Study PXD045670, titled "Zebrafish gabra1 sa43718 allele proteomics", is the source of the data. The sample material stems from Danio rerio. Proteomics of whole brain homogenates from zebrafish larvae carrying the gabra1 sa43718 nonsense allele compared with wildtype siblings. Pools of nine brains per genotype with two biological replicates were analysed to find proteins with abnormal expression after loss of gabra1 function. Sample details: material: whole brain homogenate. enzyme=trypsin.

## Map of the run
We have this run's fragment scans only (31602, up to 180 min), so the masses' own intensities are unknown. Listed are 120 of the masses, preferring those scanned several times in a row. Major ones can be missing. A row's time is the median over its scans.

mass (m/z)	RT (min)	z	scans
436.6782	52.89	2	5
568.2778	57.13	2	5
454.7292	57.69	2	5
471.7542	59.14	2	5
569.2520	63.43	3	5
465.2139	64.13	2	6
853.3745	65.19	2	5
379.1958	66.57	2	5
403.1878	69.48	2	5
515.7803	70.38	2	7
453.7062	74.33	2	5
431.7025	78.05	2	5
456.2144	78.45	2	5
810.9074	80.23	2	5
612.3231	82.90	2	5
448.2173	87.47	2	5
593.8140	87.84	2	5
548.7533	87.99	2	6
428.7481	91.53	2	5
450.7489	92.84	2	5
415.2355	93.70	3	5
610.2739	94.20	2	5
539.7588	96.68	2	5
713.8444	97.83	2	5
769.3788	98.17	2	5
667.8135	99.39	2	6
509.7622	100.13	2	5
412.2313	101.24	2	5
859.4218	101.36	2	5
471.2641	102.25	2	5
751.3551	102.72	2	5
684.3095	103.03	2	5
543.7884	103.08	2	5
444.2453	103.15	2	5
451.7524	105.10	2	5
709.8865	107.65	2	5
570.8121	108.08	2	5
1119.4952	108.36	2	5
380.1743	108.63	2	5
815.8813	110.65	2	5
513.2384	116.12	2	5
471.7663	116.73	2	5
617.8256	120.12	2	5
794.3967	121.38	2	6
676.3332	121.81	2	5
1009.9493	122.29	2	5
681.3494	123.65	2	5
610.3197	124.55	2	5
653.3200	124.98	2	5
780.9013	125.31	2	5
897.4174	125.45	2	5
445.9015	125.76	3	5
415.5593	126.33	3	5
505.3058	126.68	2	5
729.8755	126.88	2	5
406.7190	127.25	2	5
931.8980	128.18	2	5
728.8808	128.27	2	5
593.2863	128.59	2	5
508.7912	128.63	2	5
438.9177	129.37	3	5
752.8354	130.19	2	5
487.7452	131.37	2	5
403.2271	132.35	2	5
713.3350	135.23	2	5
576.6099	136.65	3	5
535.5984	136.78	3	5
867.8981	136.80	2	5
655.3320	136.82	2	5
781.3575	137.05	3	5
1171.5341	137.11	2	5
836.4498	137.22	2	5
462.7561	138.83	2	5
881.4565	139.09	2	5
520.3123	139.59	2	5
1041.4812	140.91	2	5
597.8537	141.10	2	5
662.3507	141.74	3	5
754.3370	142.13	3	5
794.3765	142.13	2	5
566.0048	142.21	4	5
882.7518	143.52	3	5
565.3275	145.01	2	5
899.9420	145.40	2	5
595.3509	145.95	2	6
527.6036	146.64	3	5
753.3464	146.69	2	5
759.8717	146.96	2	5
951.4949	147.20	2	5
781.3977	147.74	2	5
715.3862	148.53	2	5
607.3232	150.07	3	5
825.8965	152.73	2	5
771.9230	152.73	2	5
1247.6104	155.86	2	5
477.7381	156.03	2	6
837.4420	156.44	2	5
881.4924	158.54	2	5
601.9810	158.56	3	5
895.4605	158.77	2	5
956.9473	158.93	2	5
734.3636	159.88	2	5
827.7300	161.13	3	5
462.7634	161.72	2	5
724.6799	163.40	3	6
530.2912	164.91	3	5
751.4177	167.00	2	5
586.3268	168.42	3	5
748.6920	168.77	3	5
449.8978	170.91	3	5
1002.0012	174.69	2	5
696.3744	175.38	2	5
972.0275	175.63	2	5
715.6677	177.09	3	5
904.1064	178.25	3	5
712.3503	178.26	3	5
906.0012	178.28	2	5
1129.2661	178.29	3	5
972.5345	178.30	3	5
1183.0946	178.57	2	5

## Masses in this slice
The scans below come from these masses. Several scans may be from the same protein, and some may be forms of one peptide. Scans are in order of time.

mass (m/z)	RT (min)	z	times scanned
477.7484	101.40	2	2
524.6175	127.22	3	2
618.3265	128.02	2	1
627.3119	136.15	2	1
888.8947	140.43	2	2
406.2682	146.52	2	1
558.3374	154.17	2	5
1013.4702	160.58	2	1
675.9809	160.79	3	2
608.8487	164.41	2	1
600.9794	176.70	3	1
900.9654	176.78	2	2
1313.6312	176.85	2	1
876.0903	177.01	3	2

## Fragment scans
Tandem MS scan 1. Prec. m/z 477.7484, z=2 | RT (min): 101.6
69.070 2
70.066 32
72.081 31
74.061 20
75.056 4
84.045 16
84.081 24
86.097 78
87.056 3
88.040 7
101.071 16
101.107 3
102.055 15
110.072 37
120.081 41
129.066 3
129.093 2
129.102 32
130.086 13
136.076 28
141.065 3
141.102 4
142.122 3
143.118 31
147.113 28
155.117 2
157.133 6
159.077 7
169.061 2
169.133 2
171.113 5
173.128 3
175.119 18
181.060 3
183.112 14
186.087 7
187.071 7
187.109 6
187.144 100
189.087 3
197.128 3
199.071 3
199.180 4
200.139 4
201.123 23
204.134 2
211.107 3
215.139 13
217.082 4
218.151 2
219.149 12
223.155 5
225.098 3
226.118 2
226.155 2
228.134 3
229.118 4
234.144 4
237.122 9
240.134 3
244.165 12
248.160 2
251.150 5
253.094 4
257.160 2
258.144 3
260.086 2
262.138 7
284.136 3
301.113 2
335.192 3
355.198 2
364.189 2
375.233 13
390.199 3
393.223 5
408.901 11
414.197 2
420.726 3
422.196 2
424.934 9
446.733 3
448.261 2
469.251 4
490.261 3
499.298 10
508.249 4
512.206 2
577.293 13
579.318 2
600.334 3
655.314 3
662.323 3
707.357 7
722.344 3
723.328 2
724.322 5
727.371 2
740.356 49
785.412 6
Match: TIYSDTVR [confident, 99%]
Fragment assignments: 175.119 is y1, 375.233 is y3, 490.261 is y4, 577.293 is y5, 740.356 is y6, 215.139 is b2, 257.160 is y2-NH3, 237.122 is y4-NH3++, 722.344 is y6-H2O, 723.328 is y6-NH3, 197.128 is b2-H2O, 74.061 is a1, 187.144 is a2, 364.189 is int IYS, 72.081 is immonium V, 86.097 is immonium L/I, 88.040 is immonium D, 136.076 is immonium Y

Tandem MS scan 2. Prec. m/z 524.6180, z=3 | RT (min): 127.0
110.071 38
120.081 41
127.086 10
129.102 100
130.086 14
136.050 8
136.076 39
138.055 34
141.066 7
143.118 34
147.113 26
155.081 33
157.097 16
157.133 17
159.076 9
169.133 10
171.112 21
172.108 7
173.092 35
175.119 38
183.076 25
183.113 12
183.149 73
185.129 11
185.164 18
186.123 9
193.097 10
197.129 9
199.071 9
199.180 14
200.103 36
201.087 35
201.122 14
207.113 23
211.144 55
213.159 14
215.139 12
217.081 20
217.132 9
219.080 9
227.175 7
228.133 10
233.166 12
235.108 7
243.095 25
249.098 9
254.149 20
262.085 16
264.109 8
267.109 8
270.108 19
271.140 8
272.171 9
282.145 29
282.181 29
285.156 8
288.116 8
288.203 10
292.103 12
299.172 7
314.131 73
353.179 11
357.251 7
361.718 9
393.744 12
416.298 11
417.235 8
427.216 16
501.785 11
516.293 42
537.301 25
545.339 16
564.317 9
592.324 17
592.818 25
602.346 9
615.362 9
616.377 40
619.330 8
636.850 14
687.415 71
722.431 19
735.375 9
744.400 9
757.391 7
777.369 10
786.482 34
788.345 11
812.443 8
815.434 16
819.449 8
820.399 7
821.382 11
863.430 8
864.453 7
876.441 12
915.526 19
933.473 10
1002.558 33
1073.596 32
Match: EAVAQASEVAAEIKR [confident, 99%]
Fragment assignments: 175.119 is y1, 416.298 is y3, 545.339 is y4, 616.377 is y5, 687.415 is y6, 786.482 is y7, 393.744 is y7++, 915.526 is y8, 1002.558 is y9, 501.785 is y9++, 1073.596 is y10, 537.301 is y10++, 636.850 is y12++, 201.087 is b2, 592.324 is y11-H2O++, 592.818 is y11-NH3++, 183.076 is b2-H2O, 282.145 is b3-H2O, 353.179 is b4-H2O, 173.092 is a2, 270.108 is int ASE-H2O, 271.140 is int AQA, 288.116 is int ASE, 299.172 is int VAQ

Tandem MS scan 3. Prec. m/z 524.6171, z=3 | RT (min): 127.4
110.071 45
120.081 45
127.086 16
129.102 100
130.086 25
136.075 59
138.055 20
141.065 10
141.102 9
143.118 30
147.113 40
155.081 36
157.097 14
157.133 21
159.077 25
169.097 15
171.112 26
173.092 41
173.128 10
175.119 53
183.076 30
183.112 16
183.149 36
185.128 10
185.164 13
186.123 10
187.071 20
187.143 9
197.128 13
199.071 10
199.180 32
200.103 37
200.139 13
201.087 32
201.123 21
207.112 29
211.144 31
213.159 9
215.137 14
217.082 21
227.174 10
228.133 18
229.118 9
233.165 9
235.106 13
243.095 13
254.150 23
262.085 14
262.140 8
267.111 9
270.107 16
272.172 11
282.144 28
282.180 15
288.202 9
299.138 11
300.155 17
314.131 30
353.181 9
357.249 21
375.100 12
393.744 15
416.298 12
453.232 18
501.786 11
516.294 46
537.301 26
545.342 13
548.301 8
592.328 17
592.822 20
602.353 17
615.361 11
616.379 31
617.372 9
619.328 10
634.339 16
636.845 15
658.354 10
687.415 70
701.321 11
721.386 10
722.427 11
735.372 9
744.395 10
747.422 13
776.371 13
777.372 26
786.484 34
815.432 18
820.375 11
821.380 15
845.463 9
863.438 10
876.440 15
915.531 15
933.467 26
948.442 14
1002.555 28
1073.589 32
The same precursor as scan 2 and at about the same time. The peaks in common include scan 2's y7, y7++, y8, y9, y9++, y10, y10++ and y12++.
Match: EAVAQASEVAAEIKR [confident, 99%]
Fragment assignments: 175.119 is y1, 416.298 is y3, 545.342 is y4, 616.379 is y5, 687.415 is y6, 786.484 is y7, 393.744 is y7++, 915.531 is y8, 1002.555 is y9, 501.786 is y9++, 1073.589 is y10, 537.301 is y10++, 636.845 is y12++, 201.087 is b2, 300.155 is b3, 200.139 is y3-NH3++, 592.328 is y11-H2O++, 592.822 is y11-NH3++, 183.076 is b2-H2O, 282.144 is b3-H2O, 353.181 is b4-H2O, 173.092 is a2

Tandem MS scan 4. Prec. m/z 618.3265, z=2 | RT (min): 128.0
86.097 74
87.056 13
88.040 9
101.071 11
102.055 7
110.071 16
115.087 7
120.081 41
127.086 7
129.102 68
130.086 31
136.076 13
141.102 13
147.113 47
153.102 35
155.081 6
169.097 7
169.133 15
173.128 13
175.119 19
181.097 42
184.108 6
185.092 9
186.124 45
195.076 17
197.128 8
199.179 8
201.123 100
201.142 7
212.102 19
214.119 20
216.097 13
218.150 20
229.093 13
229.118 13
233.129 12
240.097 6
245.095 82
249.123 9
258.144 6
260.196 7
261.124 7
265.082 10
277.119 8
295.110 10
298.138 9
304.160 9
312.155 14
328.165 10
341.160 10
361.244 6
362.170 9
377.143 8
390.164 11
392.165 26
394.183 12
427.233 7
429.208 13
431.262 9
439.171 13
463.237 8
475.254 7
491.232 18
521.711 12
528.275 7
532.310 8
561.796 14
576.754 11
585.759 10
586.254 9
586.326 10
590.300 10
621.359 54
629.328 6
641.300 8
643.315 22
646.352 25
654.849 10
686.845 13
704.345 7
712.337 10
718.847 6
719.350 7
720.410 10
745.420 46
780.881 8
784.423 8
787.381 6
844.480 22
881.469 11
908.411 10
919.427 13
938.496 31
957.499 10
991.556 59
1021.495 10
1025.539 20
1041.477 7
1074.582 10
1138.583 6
Match: PM[+15.9949]FVVNTNVAK [confident, 99%]
Fragment assignments: 147.113 is y1, 218.150 is y2, 431.262 is y4, 532.310 is y5, 646.352 is y6, 745.420 is y7, 991.556 is y9, 1138.583 is y10, 245.095 is b2, 392.165 is b3, 491.232 is b4, 590.300 is b5, 704.345 is b6, 919.427 is b8, 129.102 is y1-H2O, 130.086 is y1-NH3, 201.123 is y2-NH3, 258.144 is y5-NH3++, 629.328 is y6-NH3, 181.097 is b2-CH4SO, 328.165 is b3-CH4SO, 427.233 is b4-CH4SO, 787.381 is b7-H2O, 1025.539 is b10-CH4SO, 463.237 is a4, 586.326 is p-CH4SO++, 429.208 is int VNTN, 87.056 is immonium N, 120.081 is immonium F
Probably co-isolated: NPSGPYPYTLK (2+), giving 212.102 is b2, 260.196 is y2, 361.244 is y3, 621.359 is y5, 784.423 is y6, 938.496 is y8

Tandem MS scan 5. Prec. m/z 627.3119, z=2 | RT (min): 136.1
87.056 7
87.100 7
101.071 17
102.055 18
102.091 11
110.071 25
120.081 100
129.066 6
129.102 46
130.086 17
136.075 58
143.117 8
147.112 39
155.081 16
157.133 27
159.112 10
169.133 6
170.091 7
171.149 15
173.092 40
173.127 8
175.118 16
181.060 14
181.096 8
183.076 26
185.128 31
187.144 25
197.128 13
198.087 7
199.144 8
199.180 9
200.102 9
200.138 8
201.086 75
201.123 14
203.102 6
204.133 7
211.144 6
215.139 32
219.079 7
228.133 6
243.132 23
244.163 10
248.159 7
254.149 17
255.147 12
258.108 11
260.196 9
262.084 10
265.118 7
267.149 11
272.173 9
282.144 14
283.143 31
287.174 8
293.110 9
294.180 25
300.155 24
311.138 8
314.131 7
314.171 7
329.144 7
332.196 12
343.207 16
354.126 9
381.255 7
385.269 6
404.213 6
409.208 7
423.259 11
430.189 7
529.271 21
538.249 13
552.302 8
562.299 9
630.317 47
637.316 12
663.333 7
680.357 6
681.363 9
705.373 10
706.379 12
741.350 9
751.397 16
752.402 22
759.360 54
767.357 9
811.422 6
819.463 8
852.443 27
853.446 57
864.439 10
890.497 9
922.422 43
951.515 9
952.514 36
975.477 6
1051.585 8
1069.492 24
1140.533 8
Match: LAFYETGEAPR [confident, 99%]
Fragment assignments: 175.118 is y1, 272.173 is y2, 343.207 is y3, 529.271 is y5, 630.317 is y6, 759.360 is y7, 922.422 is y8, 1069.492 is y9, 1140.533 is y10, 185.128 is b2, 332.196 is b3, 255.147 is y2-NH3, 741.350 is y7-H2O, 157.133 is a2, 258.108 is int GEA, 102.055 is immonium E, 120.081 is immonium F, 136.075 is immonium Y
Probably co-isolated: EAVVTAQEYLK (2+), giving 147.112 is y1, 201.086 is b2, 260.196 is y2, 300.155 is b3, 423.259 is y3, 552.302 is y4, 680.357 is y5, 751.397 is y6, 852.443 is y7, 951.515 is y8

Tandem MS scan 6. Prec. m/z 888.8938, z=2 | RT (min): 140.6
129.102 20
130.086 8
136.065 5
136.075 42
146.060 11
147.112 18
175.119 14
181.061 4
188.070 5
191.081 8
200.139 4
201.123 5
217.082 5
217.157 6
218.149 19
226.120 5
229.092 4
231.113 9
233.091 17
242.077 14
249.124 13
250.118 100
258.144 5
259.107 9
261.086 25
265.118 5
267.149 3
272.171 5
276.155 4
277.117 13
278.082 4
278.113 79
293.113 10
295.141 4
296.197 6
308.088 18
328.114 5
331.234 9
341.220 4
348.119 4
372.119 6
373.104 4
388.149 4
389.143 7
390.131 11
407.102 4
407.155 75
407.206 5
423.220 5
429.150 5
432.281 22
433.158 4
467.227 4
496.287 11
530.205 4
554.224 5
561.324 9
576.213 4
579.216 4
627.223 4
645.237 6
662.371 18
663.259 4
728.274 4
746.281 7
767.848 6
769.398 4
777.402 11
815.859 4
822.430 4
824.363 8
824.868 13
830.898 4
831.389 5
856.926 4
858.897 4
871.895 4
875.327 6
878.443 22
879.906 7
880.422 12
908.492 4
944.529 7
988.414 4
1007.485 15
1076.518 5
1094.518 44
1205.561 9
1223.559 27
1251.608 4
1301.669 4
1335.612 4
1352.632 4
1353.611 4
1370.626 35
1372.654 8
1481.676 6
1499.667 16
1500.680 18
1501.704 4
Match: NYEFESETDTETIAK [confident, 99%]
Fragment assignments: 147.112 is y1, 218.149 is y2, 331.234 is y3, 432.281 is y4, 561.324 is y5, 662.371 is y6, 777.402 is y7, 878.443 is y8, 1007.485 is y9, 1094.518 is y10, 1223.559 is y11, 1370.626 is y12, 1499.667 is y13, 278.113 is b2, 407.155 is b3, 554.224 is b4, 129.102 is y1-H2O, 130.086 is y1-NH3, 200.139 is y2-H2O, 201.123 is y2-NH3, 1353.611 is y12-NH3, 261.086 is b2-NH3, 389.143 is b3-H2O, 390.131 is b3-NH3, 250.118 is a2, 217.082 is int ES, 249.124 is int EF-CO, 259.107 is int EF-H2O, 265.118 is int YE-CO, 277.117 is int EF, 293.113 is int YE, 433.158 is int SETD, 136.075 is immonium Y, 1500.680 is y13 isotope

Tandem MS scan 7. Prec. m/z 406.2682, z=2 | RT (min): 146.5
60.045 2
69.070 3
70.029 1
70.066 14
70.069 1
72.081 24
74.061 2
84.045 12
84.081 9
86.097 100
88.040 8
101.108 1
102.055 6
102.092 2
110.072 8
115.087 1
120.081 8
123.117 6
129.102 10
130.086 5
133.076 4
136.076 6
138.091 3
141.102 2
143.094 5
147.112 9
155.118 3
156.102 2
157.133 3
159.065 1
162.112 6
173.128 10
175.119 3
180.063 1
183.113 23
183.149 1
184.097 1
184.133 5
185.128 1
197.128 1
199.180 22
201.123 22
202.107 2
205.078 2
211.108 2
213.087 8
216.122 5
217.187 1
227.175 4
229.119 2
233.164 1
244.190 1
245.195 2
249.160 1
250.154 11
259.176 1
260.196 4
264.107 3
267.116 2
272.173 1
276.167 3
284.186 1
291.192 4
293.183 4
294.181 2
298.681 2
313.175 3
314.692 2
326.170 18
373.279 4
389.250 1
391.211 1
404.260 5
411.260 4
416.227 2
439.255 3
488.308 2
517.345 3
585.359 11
Match: ILPDLIK [fairly confident, 90%]
Fragment assignments: 147.112 is y1, 260.196 is y2, 373.279 is y3, 488.308 is y4, 585.359 is y5, 293.183 is y5++, 227.175 is b2, 439.255 is b4, 129.102 is y1-H2O, 130.086 is y1-NH3, 199.180 is a2, 411.260 is a4, 326.170 is int LPD, 70.066 is immonium P, 84.081 is immonium K-NH3, 86.097 is immonium L/I, 88.040 is immonium D, 101.108 is immonium K

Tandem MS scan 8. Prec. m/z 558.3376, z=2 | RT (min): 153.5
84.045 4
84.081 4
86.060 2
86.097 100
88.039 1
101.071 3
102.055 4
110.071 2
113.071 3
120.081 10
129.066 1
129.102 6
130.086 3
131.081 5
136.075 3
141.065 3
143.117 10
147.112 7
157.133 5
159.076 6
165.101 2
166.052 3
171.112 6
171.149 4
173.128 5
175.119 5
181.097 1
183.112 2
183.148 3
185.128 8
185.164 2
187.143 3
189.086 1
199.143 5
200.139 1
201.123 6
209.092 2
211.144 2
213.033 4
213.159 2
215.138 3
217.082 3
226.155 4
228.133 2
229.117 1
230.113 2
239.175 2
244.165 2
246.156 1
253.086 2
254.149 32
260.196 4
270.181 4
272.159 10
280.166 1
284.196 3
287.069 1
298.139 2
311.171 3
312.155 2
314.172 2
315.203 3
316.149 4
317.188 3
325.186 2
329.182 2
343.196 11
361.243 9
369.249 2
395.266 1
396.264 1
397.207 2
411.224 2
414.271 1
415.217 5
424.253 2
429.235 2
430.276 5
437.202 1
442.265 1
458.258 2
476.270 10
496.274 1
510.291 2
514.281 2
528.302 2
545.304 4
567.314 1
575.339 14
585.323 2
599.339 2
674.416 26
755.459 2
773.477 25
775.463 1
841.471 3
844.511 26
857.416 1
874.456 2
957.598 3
Match: GTIAVVVDTLK [confident, 99%]
Fragment assignments: 147.112 is y1, 260.196 is y2, 361.243 is y3, 476.270 is y4, 575.339 is y5, 773.477 is y7, 844.511 is y8, 957.598 is y9, 159.076 is b2, 272.159 is b3, 343.196 is b4, 442.265 is b5, 129.102 is y1-H2O, 130.086 is y1-NH3, 458.258 is y4-H2O, 755.459 is y7-H2O, 141.065 is b2-H2O, 254.149 is b3-H2O, 325.186 is b4-H2O, 424.253 is b5-H2O, 131.081 is a2, 244.165 is a3, 315.203 is a4, 414.271 is a5, 143.117 is int AV-CO, 157.133 is int IA-CO, 171.112 is int AV, 171.149 is int VV-CO, 185.128 is int IA, 187.143 is int TI-CO, 189.086 is int DT-CO, 199.143 is int VV, 215.138 is int TI, 217.082 is int DT, 270.181 is int AVV, 284.196 is int IAV, 298.139 is int VDT-H2O, 314.172 is int VVD, 316.149 is int VDT, 369.249 is int AVVV, 415.217 is int VVDT, 429.235 is int VDTL, 84.081 is immonium K-NH3, 86.097 is immonium L/I, 88.039 is immonium D

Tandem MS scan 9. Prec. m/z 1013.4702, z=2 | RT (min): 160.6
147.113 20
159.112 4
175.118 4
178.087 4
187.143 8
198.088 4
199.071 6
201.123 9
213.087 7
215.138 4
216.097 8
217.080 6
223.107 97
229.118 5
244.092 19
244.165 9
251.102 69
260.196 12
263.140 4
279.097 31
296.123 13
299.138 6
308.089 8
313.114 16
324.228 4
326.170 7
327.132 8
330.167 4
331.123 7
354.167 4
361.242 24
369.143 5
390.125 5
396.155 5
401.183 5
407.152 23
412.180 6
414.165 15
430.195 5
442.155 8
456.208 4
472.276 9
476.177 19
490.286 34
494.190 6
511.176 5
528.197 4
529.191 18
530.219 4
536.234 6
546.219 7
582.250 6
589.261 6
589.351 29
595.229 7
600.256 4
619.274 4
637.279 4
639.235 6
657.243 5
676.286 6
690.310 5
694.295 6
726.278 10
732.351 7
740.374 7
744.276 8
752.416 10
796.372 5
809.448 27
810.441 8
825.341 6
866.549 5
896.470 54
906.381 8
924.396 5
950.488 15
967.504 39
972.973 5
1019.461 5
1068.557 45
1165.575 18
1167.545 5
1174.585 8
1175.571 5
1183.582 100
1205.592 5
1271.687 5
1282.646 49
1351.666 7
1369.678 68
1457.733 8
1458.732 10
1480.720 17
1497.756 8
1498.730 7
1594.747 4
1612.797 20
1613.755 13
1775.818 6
Match: SYYDQSVDTASGYVETIK [confident, 99%]
Fragment assignments: 147.113 is y1, 260.196 is y2, 361.242 is y3, 490.286 is y4, 589.351 is y5, 752.416 is y6, 809.448 is y7, 896.470 is y8, 967.504 is y9, 1068.557 is y10, 1183.582 is y11, 1282.646 is y12, 1369.678 is y13, 1497.756 is y14, 1775.818 is y16, 251.102 is b2, 414.165 is b3, 529.191 is b4, 657.243 is b5, 744.276 is b6, 472.276 is y4-H2O, 950.488 is y9-NH3, 1165.575 is y11-H2O, 1351.666 is y13-H2O, 1480.720 is y14-NH3, 740.374 is y14-H2O++, 1594.747 is y15-H2O, 396.155 is b3-H2O, 511.176 is b4-H2O, 639.235 is b5-H2O, 726.278 is b6-H2O, 825.341 is b7-H2O, 223.107 is a2, 187.143 is int TI-CO, 198.088 is int QS-H2O, 199.071 is int DT-H2O, 201.123 is int VE-CO, 215.138 is int TI, 216.097 is int QS, 217.080 is int DT, 229.118 is int VE, 244.092 is int DQ, 263.140 is int YV, 279.097 is int YD, 299.138 is int YY-CO, 313.114 is int DQS-H2O, 327.132 is int YY, 330.167 is int VET, 331.123 is int DQS, 407.152 is int YDQ

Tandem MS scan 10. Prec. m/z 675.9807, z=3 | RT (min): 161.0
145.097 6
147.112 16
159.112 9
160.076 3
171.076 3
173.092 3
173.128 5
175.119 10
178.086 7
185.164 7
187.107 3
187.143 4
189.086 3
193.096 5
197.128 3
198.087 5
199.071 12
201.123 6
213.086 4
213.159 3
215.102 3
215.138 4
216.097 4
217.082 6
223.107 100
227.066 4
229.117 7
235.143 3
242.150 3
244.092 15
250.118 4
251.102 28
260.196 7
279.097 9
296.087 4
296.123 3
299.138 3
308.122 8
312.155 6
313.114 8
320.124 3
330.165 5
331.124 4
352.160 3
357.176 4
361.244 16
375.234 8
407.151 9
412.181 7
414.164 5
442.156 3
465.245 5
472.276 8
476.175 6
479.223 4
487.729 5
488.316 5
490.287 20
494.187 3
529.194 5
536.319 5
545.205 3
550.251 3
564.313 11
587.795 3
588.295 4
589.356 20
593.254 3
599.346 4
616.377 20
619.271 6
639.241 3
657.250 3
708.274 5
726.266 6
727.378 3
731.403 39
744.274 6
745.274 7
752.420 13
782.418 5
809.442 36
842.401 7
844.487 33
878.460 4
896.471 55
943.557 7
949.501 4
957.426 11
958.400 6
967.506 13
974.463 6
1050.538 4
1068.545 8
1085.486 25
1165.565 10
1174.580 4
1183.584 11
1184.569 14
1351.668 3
Same neutral mass as scan 9, in a different charge state and at about the same time. Recurring here: that scan's y4, y5, y6, y7, y8, y9, y10 and y11.
Match: SYYDQSVDTASGYVETIK [confident, 99%]
Fragment assignments: 147.112 is y1, 260.196 is y2, 361.244 is y3, 490.287 is y4, 589.356 is y5, 752.420 is y6, 809.442 is y7, 896.471 is y8, 967.506 is y9, 1068.545 is y10, 1183.584 is y11, 251.102 is b2, 414.164 is b3, 529.194 is b4, 657.250 is b5, 744.274 is b6, 472.276 is y4-H2O, 878.460 is y8-H2O, 949.501 is y9-H2O, 1050.538 is y10-H2O, 1165.565 is y11-H2O, 1351.668 is y13-H2O, 639.241 is b5-H2O, 726.266 is b6-H2O, 223.107 is a2, 145.097 is int TA-CO, 159.112 is int SV-CO, 173.092 is int TA, 187.107 is int SV, 187.143 is int TI-CO, 189.086 is int DT-CO, 197.128 is int TI-H2O, 198.087 is int QS-H2O, 199.071 is int DT-H2O, 201.123 is int VE-CO, 215.102 is int VD, 215.138 is int TI, 216.097 is int QS, 217.082 is int DT, 229.117 is int VE, 244.092 is int DQ, 279.097 is int YD, 308.122 is int SGY, 312.155 is int VET-H2O, 313.114 is int DQS-H2O, 330.165 is int VET, 331.124 is int DQS, 442.156 is int YYD, 494.187 is int YDQS

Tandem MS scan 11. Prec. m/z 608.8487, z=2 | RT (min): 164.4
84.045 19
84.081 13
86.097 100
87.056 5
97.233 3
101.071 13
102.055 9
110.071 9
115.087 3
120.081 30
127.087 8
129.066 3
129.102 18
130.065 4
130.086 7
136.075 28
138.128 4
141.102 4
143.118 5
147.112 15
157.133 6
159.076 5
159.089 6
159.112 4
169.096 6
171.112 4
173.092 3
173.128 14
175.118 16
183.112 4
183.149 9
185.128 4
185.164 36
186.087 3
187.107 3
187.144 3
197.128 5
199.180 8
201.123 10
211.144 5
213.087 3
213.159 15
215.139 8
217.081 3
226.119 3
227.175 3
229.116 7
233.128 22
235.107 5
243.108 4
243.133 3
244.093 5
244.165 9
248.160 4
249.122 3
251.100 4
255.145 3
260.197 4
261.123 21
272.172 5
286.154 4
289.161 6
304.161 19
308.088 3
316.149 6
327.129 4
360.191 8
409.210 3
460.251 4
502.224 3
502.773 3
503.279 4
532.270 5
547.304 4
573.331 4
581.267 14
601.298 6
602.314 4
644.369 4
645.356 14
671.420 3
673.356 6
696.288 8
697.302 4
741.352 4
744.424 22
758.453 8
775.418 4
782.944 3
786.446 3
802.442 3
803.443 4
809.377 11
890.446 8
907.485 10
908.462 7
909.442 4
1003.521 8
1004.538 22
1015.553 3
Match: LVPYVLLDER [confident, 99%]
Fragment assignments: 175.118 is y1, 304.161 is y2, 532.270 is y4, 645.356 is y5, 744.424 is y6, 907.485 is y7, 1004.538 is y8, 502.773 is y8++, 213.159 is b2, 185.164 is a2, 360.191 is int VPY, 84.045 is immonium E-H2O, 86.097 is immonium L/I, 102.055 is immonium E, 136.075 is immonium Y, 503.279 is y8++ isotope

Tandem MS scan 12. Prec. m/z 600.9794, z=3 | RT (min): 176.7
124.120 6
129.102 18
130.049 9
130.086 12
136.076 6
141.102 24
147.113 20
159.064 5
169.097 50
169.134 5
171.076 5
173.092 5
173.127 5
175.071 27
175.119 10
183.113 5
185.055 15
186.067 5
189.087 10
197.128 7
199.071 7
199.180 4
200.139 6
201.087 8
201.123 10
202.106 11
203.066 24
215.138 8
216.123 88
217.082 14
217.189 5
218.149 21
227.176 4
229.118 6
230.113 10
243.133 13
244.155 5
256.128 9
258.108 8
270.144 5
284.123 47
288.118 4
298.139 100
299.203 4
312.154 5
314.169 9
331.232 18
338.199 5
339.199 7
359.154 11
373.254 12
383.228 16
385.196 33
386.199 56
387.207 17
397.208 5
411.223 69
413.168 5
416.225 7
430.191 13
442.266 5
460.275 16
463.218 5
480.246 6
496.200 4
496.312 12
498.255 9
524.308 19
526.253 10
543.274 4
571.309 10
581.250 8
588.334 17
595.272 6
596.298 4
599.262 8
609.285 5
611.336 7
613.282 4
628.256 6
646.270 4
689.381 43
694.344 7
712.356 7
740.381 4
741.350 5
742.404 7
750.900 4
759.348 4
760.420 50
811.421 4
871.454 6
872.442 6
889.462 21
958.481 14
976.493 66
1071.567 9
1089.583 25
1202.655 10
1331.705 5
Match: DSVPAELLSEATQELAK [confident, 99%]
Fragment assignments: 147.113 is y1, 218.149 is y2, 331.232 is y3, 460.275 is y4, 588.334 is y5, 689.381 is y6, 760.420 is y7, 889.462 is y8, 976.493 is y9, 1089.583 is y10, 1202.655 is y11, 1331.705 is y12, 203.066 is b2, 599.262 is b6, 712.356 is b7, 129.102 is y1-H2O, 130.086 is y1-NH3, 200.139 is y2-H2O, 201.123 is y2-NH3, 442.266 is y4-H2O, 571.309 is y5-NH3, 742.404 is y7-H2O, 871.454 is y8-H2O, 872.442 is y8-NH3, 958.481 is y9-H2O, 1071.567 is y10-H2O, 185.055 is b2-H2O, 284.123 is b3-H2O, 581.250 is b6-H2O, 694.344 is b7-H2O, 175.071 is a2, 288.118 is int SEA, 298.139 is int PAE, 314.169 is int AEL, 359.154 is int TQE, 397.208 is int VPAE, 411.223 is int PAEL, 430.191 is int EATQ, 524.308 is int PAELL, 611.336 is int PAELLS

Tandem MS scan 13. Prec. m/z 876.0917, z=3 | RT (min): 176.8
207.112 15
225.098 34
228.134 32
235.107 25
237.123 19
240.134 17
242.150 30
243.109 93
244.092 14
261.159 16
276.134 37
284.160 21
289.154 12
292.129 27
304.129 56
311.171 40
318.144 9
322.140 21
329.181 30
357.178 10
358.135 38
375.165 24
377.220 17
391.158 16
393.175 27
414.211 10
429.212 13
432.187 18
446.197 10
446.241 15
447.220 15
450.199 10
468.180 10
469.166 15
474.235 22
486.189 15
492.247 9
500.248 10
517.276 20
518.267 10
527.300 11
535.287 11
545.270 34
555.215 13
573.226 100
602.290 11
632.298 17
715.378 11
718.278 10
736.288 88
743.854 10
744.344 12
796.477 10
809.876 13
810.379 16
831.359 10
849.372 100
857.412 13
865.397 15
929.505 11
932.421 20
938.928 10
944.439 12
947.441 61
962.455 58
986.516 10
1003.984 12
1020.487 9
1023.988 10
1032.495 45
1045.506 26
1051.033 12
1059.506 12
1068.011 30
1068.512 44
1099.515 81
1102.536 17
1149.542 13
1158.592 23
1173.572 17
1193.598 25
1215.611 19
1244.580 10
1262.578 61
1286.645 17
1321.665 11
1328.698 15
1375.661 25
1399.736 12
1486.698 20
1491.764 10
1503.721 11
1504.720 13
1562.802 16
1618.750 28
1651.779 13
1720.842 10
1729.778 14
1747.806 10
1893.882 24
Match: AVGTYAGIFQDQLYHILYSQDSH [confident, 99%]
Fragment assignments: 243.109 is y2, 358.135 is y3, 486.189 is y4, 573.226 is y5, 736.288 is y6, 849.372 is y7, 962.455 is y8, 1099.515 is y9, 1262.578 is y10, 1375.661 is y11, 1503.721 is y12, 1618.750 is y13, 809.876 is y13++, 1893.882 is y15, 947.441 is y15++, 1003.984 is y16++, 1032.495 is y17++, 1068.011 is y18++, 1149.542 is y19++, 228.134 is b3, 329.181 is b4, 492.247 is b5, 225.098 is y2-H2O, 468.180 is y4-H2O, 469.166 is y4-NH3, 555.215 is y5-H2O, 718.278 is y6-H2O, 831.359 is y7-H2O, 944.439 is y8-H2O, 1486.698 is y12-NH3, 743.854 is y12-NH3++, 1729.778 is y14-NH3, 865.397 is y14-NH3++, 938.928 is y15-NH3++, 1023.988 is y17-NH3++, 1059.506 is y18-NH3++, 311.171 is b4-H2O, 474.235 is b5-H2O, 545.270 is b6-H2O, 602.290 is b7-H2O, 715.378 is b8-H2O, 207.112 is int YA-CO, 235.107 is int YA, 242.150 is int QL, 244.092 is int QD, 261.159 is int IF, 276.134 is int FQ, 292.129 is int YAG, 304.129 is int GTY-H2O, 322.140 is int GTY, 357.178 is int DQL, 391.158 is int FQD, 393.175 is int GTYA, 414.211 is int LYH, 446.241 is int GIFQ, 527.300 is int LYHI, 810.379 is y13++ isotope, 1068.512 is y18++ isotope, 1504.720 is y12 isotope

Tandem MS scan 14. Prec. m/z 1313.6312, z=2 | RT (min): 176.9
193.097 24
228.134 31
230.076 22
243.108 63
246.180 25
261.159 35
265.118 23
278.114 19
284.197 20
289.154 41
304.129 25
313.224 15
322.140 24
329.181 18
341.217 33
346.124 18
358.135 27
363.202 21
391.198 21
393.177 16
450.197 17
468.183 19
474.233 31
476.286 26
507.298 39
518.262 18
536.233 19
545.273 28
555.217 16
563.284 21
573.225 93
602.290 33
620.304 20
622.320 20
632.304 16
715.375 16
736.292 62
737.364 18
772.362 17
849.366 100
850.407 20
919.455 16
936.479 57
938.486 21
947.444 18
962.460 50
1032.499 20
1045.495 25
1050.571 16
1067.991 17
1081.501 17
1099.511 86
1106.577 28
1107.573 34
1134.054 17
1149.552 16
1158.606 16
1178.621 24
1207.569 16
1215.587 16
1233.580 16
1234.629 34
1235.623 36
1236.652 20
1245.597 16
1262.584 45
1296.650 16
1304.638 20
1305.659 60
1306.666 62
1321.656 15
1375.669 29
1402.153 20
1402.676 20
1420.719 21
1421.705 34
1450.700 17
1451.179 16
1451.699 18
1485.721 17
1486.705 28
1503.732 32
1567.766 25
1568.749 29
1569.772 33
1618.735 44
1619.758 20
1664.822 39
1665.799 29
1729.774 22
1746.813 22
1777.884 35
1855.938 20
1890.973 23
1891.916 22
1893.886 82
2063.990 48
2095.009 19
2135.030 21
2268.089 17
The same neutral mass as scan 13, in a different charge state and at about the same time. Recurring here: that scan's y10, y11, y12, y13, y15, y15++, y17++ and y19++.
Match: AVGTYAGIFQDQLYHILYSQDSH [confident, 99%]
Fragment assignments: 243.108 is y2, 358.135 is y3, 573.225 is y5, 736.292 is y6, 849.366 is y7, 962.460 is y8, 1099.511 is y9, 1262.584 is y10, 1375.669 is y11, 1503.732 is y12, 1618.735 is y13, 1746.813 is y14, 1893.886 is y15, 947.444 is y15++, 2063.990 is y17, 1032.499 is y17++, 2135.030 is y18, 1149.552 is y19++, 228.134 is b3, 329.181 is b4, 563.284 is b6, 620.304 is b7, 1664.822 is b15, 1777.884 is b16, 1890.973 is b17, 468.183 is y4-H2O, 555.217 is y5-H2O, 1081.501 is y9-H2O, 1485.721 is y12-H2O, 1486.705 is y12-NH3, 1729.774 is y14-NH3, 474.233 is b5-H2O, 545.273 is b6-H2O, 602.290 is b7-H2O, 715.375 is b8-H2O, 1233.580 is b12-H2O, 1304.638 is p-H2O++, 261.159 is int IF, 265.118 is int TY, 304.129 is int GTY-H2O, 322.140 is int GTY, 393.177 is int GTYA

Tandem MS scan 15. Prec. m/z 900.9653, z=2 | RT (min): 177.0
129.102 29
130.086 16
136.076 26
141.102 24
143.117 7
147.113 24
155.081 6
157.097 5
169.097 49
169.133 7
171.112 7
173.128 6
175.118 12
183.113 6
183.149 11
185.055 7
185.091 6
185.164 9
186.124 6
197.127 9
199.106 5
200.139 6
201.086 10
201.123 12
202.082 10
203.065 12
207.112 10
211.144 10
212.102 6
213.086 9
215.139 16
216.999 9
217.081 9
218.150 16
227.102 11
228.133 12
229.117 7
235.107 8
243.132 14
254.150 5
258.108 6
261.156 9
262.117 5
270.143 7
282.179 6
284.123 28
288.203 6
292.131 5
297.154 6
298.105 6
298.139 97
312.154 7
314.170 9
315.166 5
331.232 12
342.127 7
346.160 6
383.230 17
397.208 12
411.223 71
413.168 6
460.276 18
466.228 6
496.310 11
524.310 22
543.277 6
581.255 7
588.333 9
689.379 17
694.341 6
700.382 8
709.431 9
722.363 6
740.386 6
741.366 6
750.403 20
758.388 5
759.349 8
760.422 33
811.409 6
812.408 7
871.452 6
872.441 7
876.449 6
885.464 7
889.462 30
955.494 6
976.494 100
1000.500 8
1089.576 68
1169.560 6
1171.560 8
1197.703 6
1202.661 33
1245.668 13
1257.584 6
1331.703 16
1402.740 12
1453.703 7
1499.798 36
Same neutral mass as scan 12, in a different charge state and at about the same time. The peaks in common include that scan's y5, y6, y7, y8, y9, y10, y11 and y12.
Match: DSVPAELLSEATQELAK [confident, 99%]
Fragment assignments: 147.113 is y1, 218.150 is y2, 331.232 is y3, 460.276 is y4, 588.333 is y5, 689.379 is y6, 760.422 is y7, 889.462 is y8, 976.494 is y9, 1089.576 is y10, 1202.661 is y11, 1331.703 is y12, 1402.740 is y13, 1499.798 is y14, 750.403 is y14++, 203.065 is b2, 129.102 is y1-H2O, 130.086 is y1-NH3, 200.139 is y2-H2O, 201.123 is y2-NH3, 871.452 is y8-H2O, 872.441 is y8-NH3, 185.055 is b2-H2O, 284.123 is b3-H2O, 581.255 is b6-H2O, 694.341 is b7-H2O, 298.139 is int PAE, 314.170 is int AEL, 397.208 is int VPAE, 411.223 is int PAEL, 524.310 is int PAELL

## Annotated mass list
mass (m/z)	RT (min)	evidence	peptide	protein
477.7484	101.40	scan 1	TIYSDTVR	apoc2
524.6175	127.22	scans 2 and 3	EAVAQASEVAAEIKR	nop56
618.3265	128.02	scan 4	PM[+15.9949]FVVNTNVAK	mif
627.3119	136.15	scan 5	LAFYETGEAPR	nop56
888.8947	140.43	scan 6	NYEFESETDTETIAK	gfpt1
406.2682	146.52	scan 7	ILPDLIK	gfpt1
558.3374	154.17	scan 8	GTIAVVVDTLK	apoc2
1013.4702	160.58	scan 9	SYYDQSVDTASGYVETIK	apoc2
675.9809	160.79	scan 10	SYYDQSVDTASGYVETIK	apoc2
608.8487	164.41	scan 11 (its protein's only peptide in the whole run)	LVPYVLLDER	ryr2a (rests on one peptide)
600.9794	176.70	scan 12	DSVPAELLSEATQELAK	mif
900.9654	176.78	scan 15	DSVPAELLSEATQELAK	mif
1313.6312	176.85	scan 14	AVGTYAGIFQDQLYHILYSQDSH	apoc2
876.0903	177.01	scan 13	AVGTYAGIFQDQLYHILYSQDSH	apoc2

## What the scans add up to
- Scans 1, 8, 9, 10, 13 and 14: 4 peptides of Apolipoprotein C-II (apoc2, E9QEQ1). These scans cover residues 32-60 and 70-100 of its 100 residues.
- Scans 2, 3 and 5: 2 peptides of Nucleolar protein 56 (nop56, Q6DRE5). These scans cover residues 406-416 and 424-438 of its 548 residues.
- Scans 4, 12 and 15: 2 peptides of Macrophage migration inhibitory factor (mif, Q0ZBR7). These scans cover residues 2-29 of its 115 residues.
- Scans 6 and 7: 2 peptides of Glutamine--fructose-6-phosphate aminotransferase [isomerizing] 1 isoform X1 (gfpt1, A0AC58G7W6). These scans cover residues 140-154 and 513-519 of its 707 residues.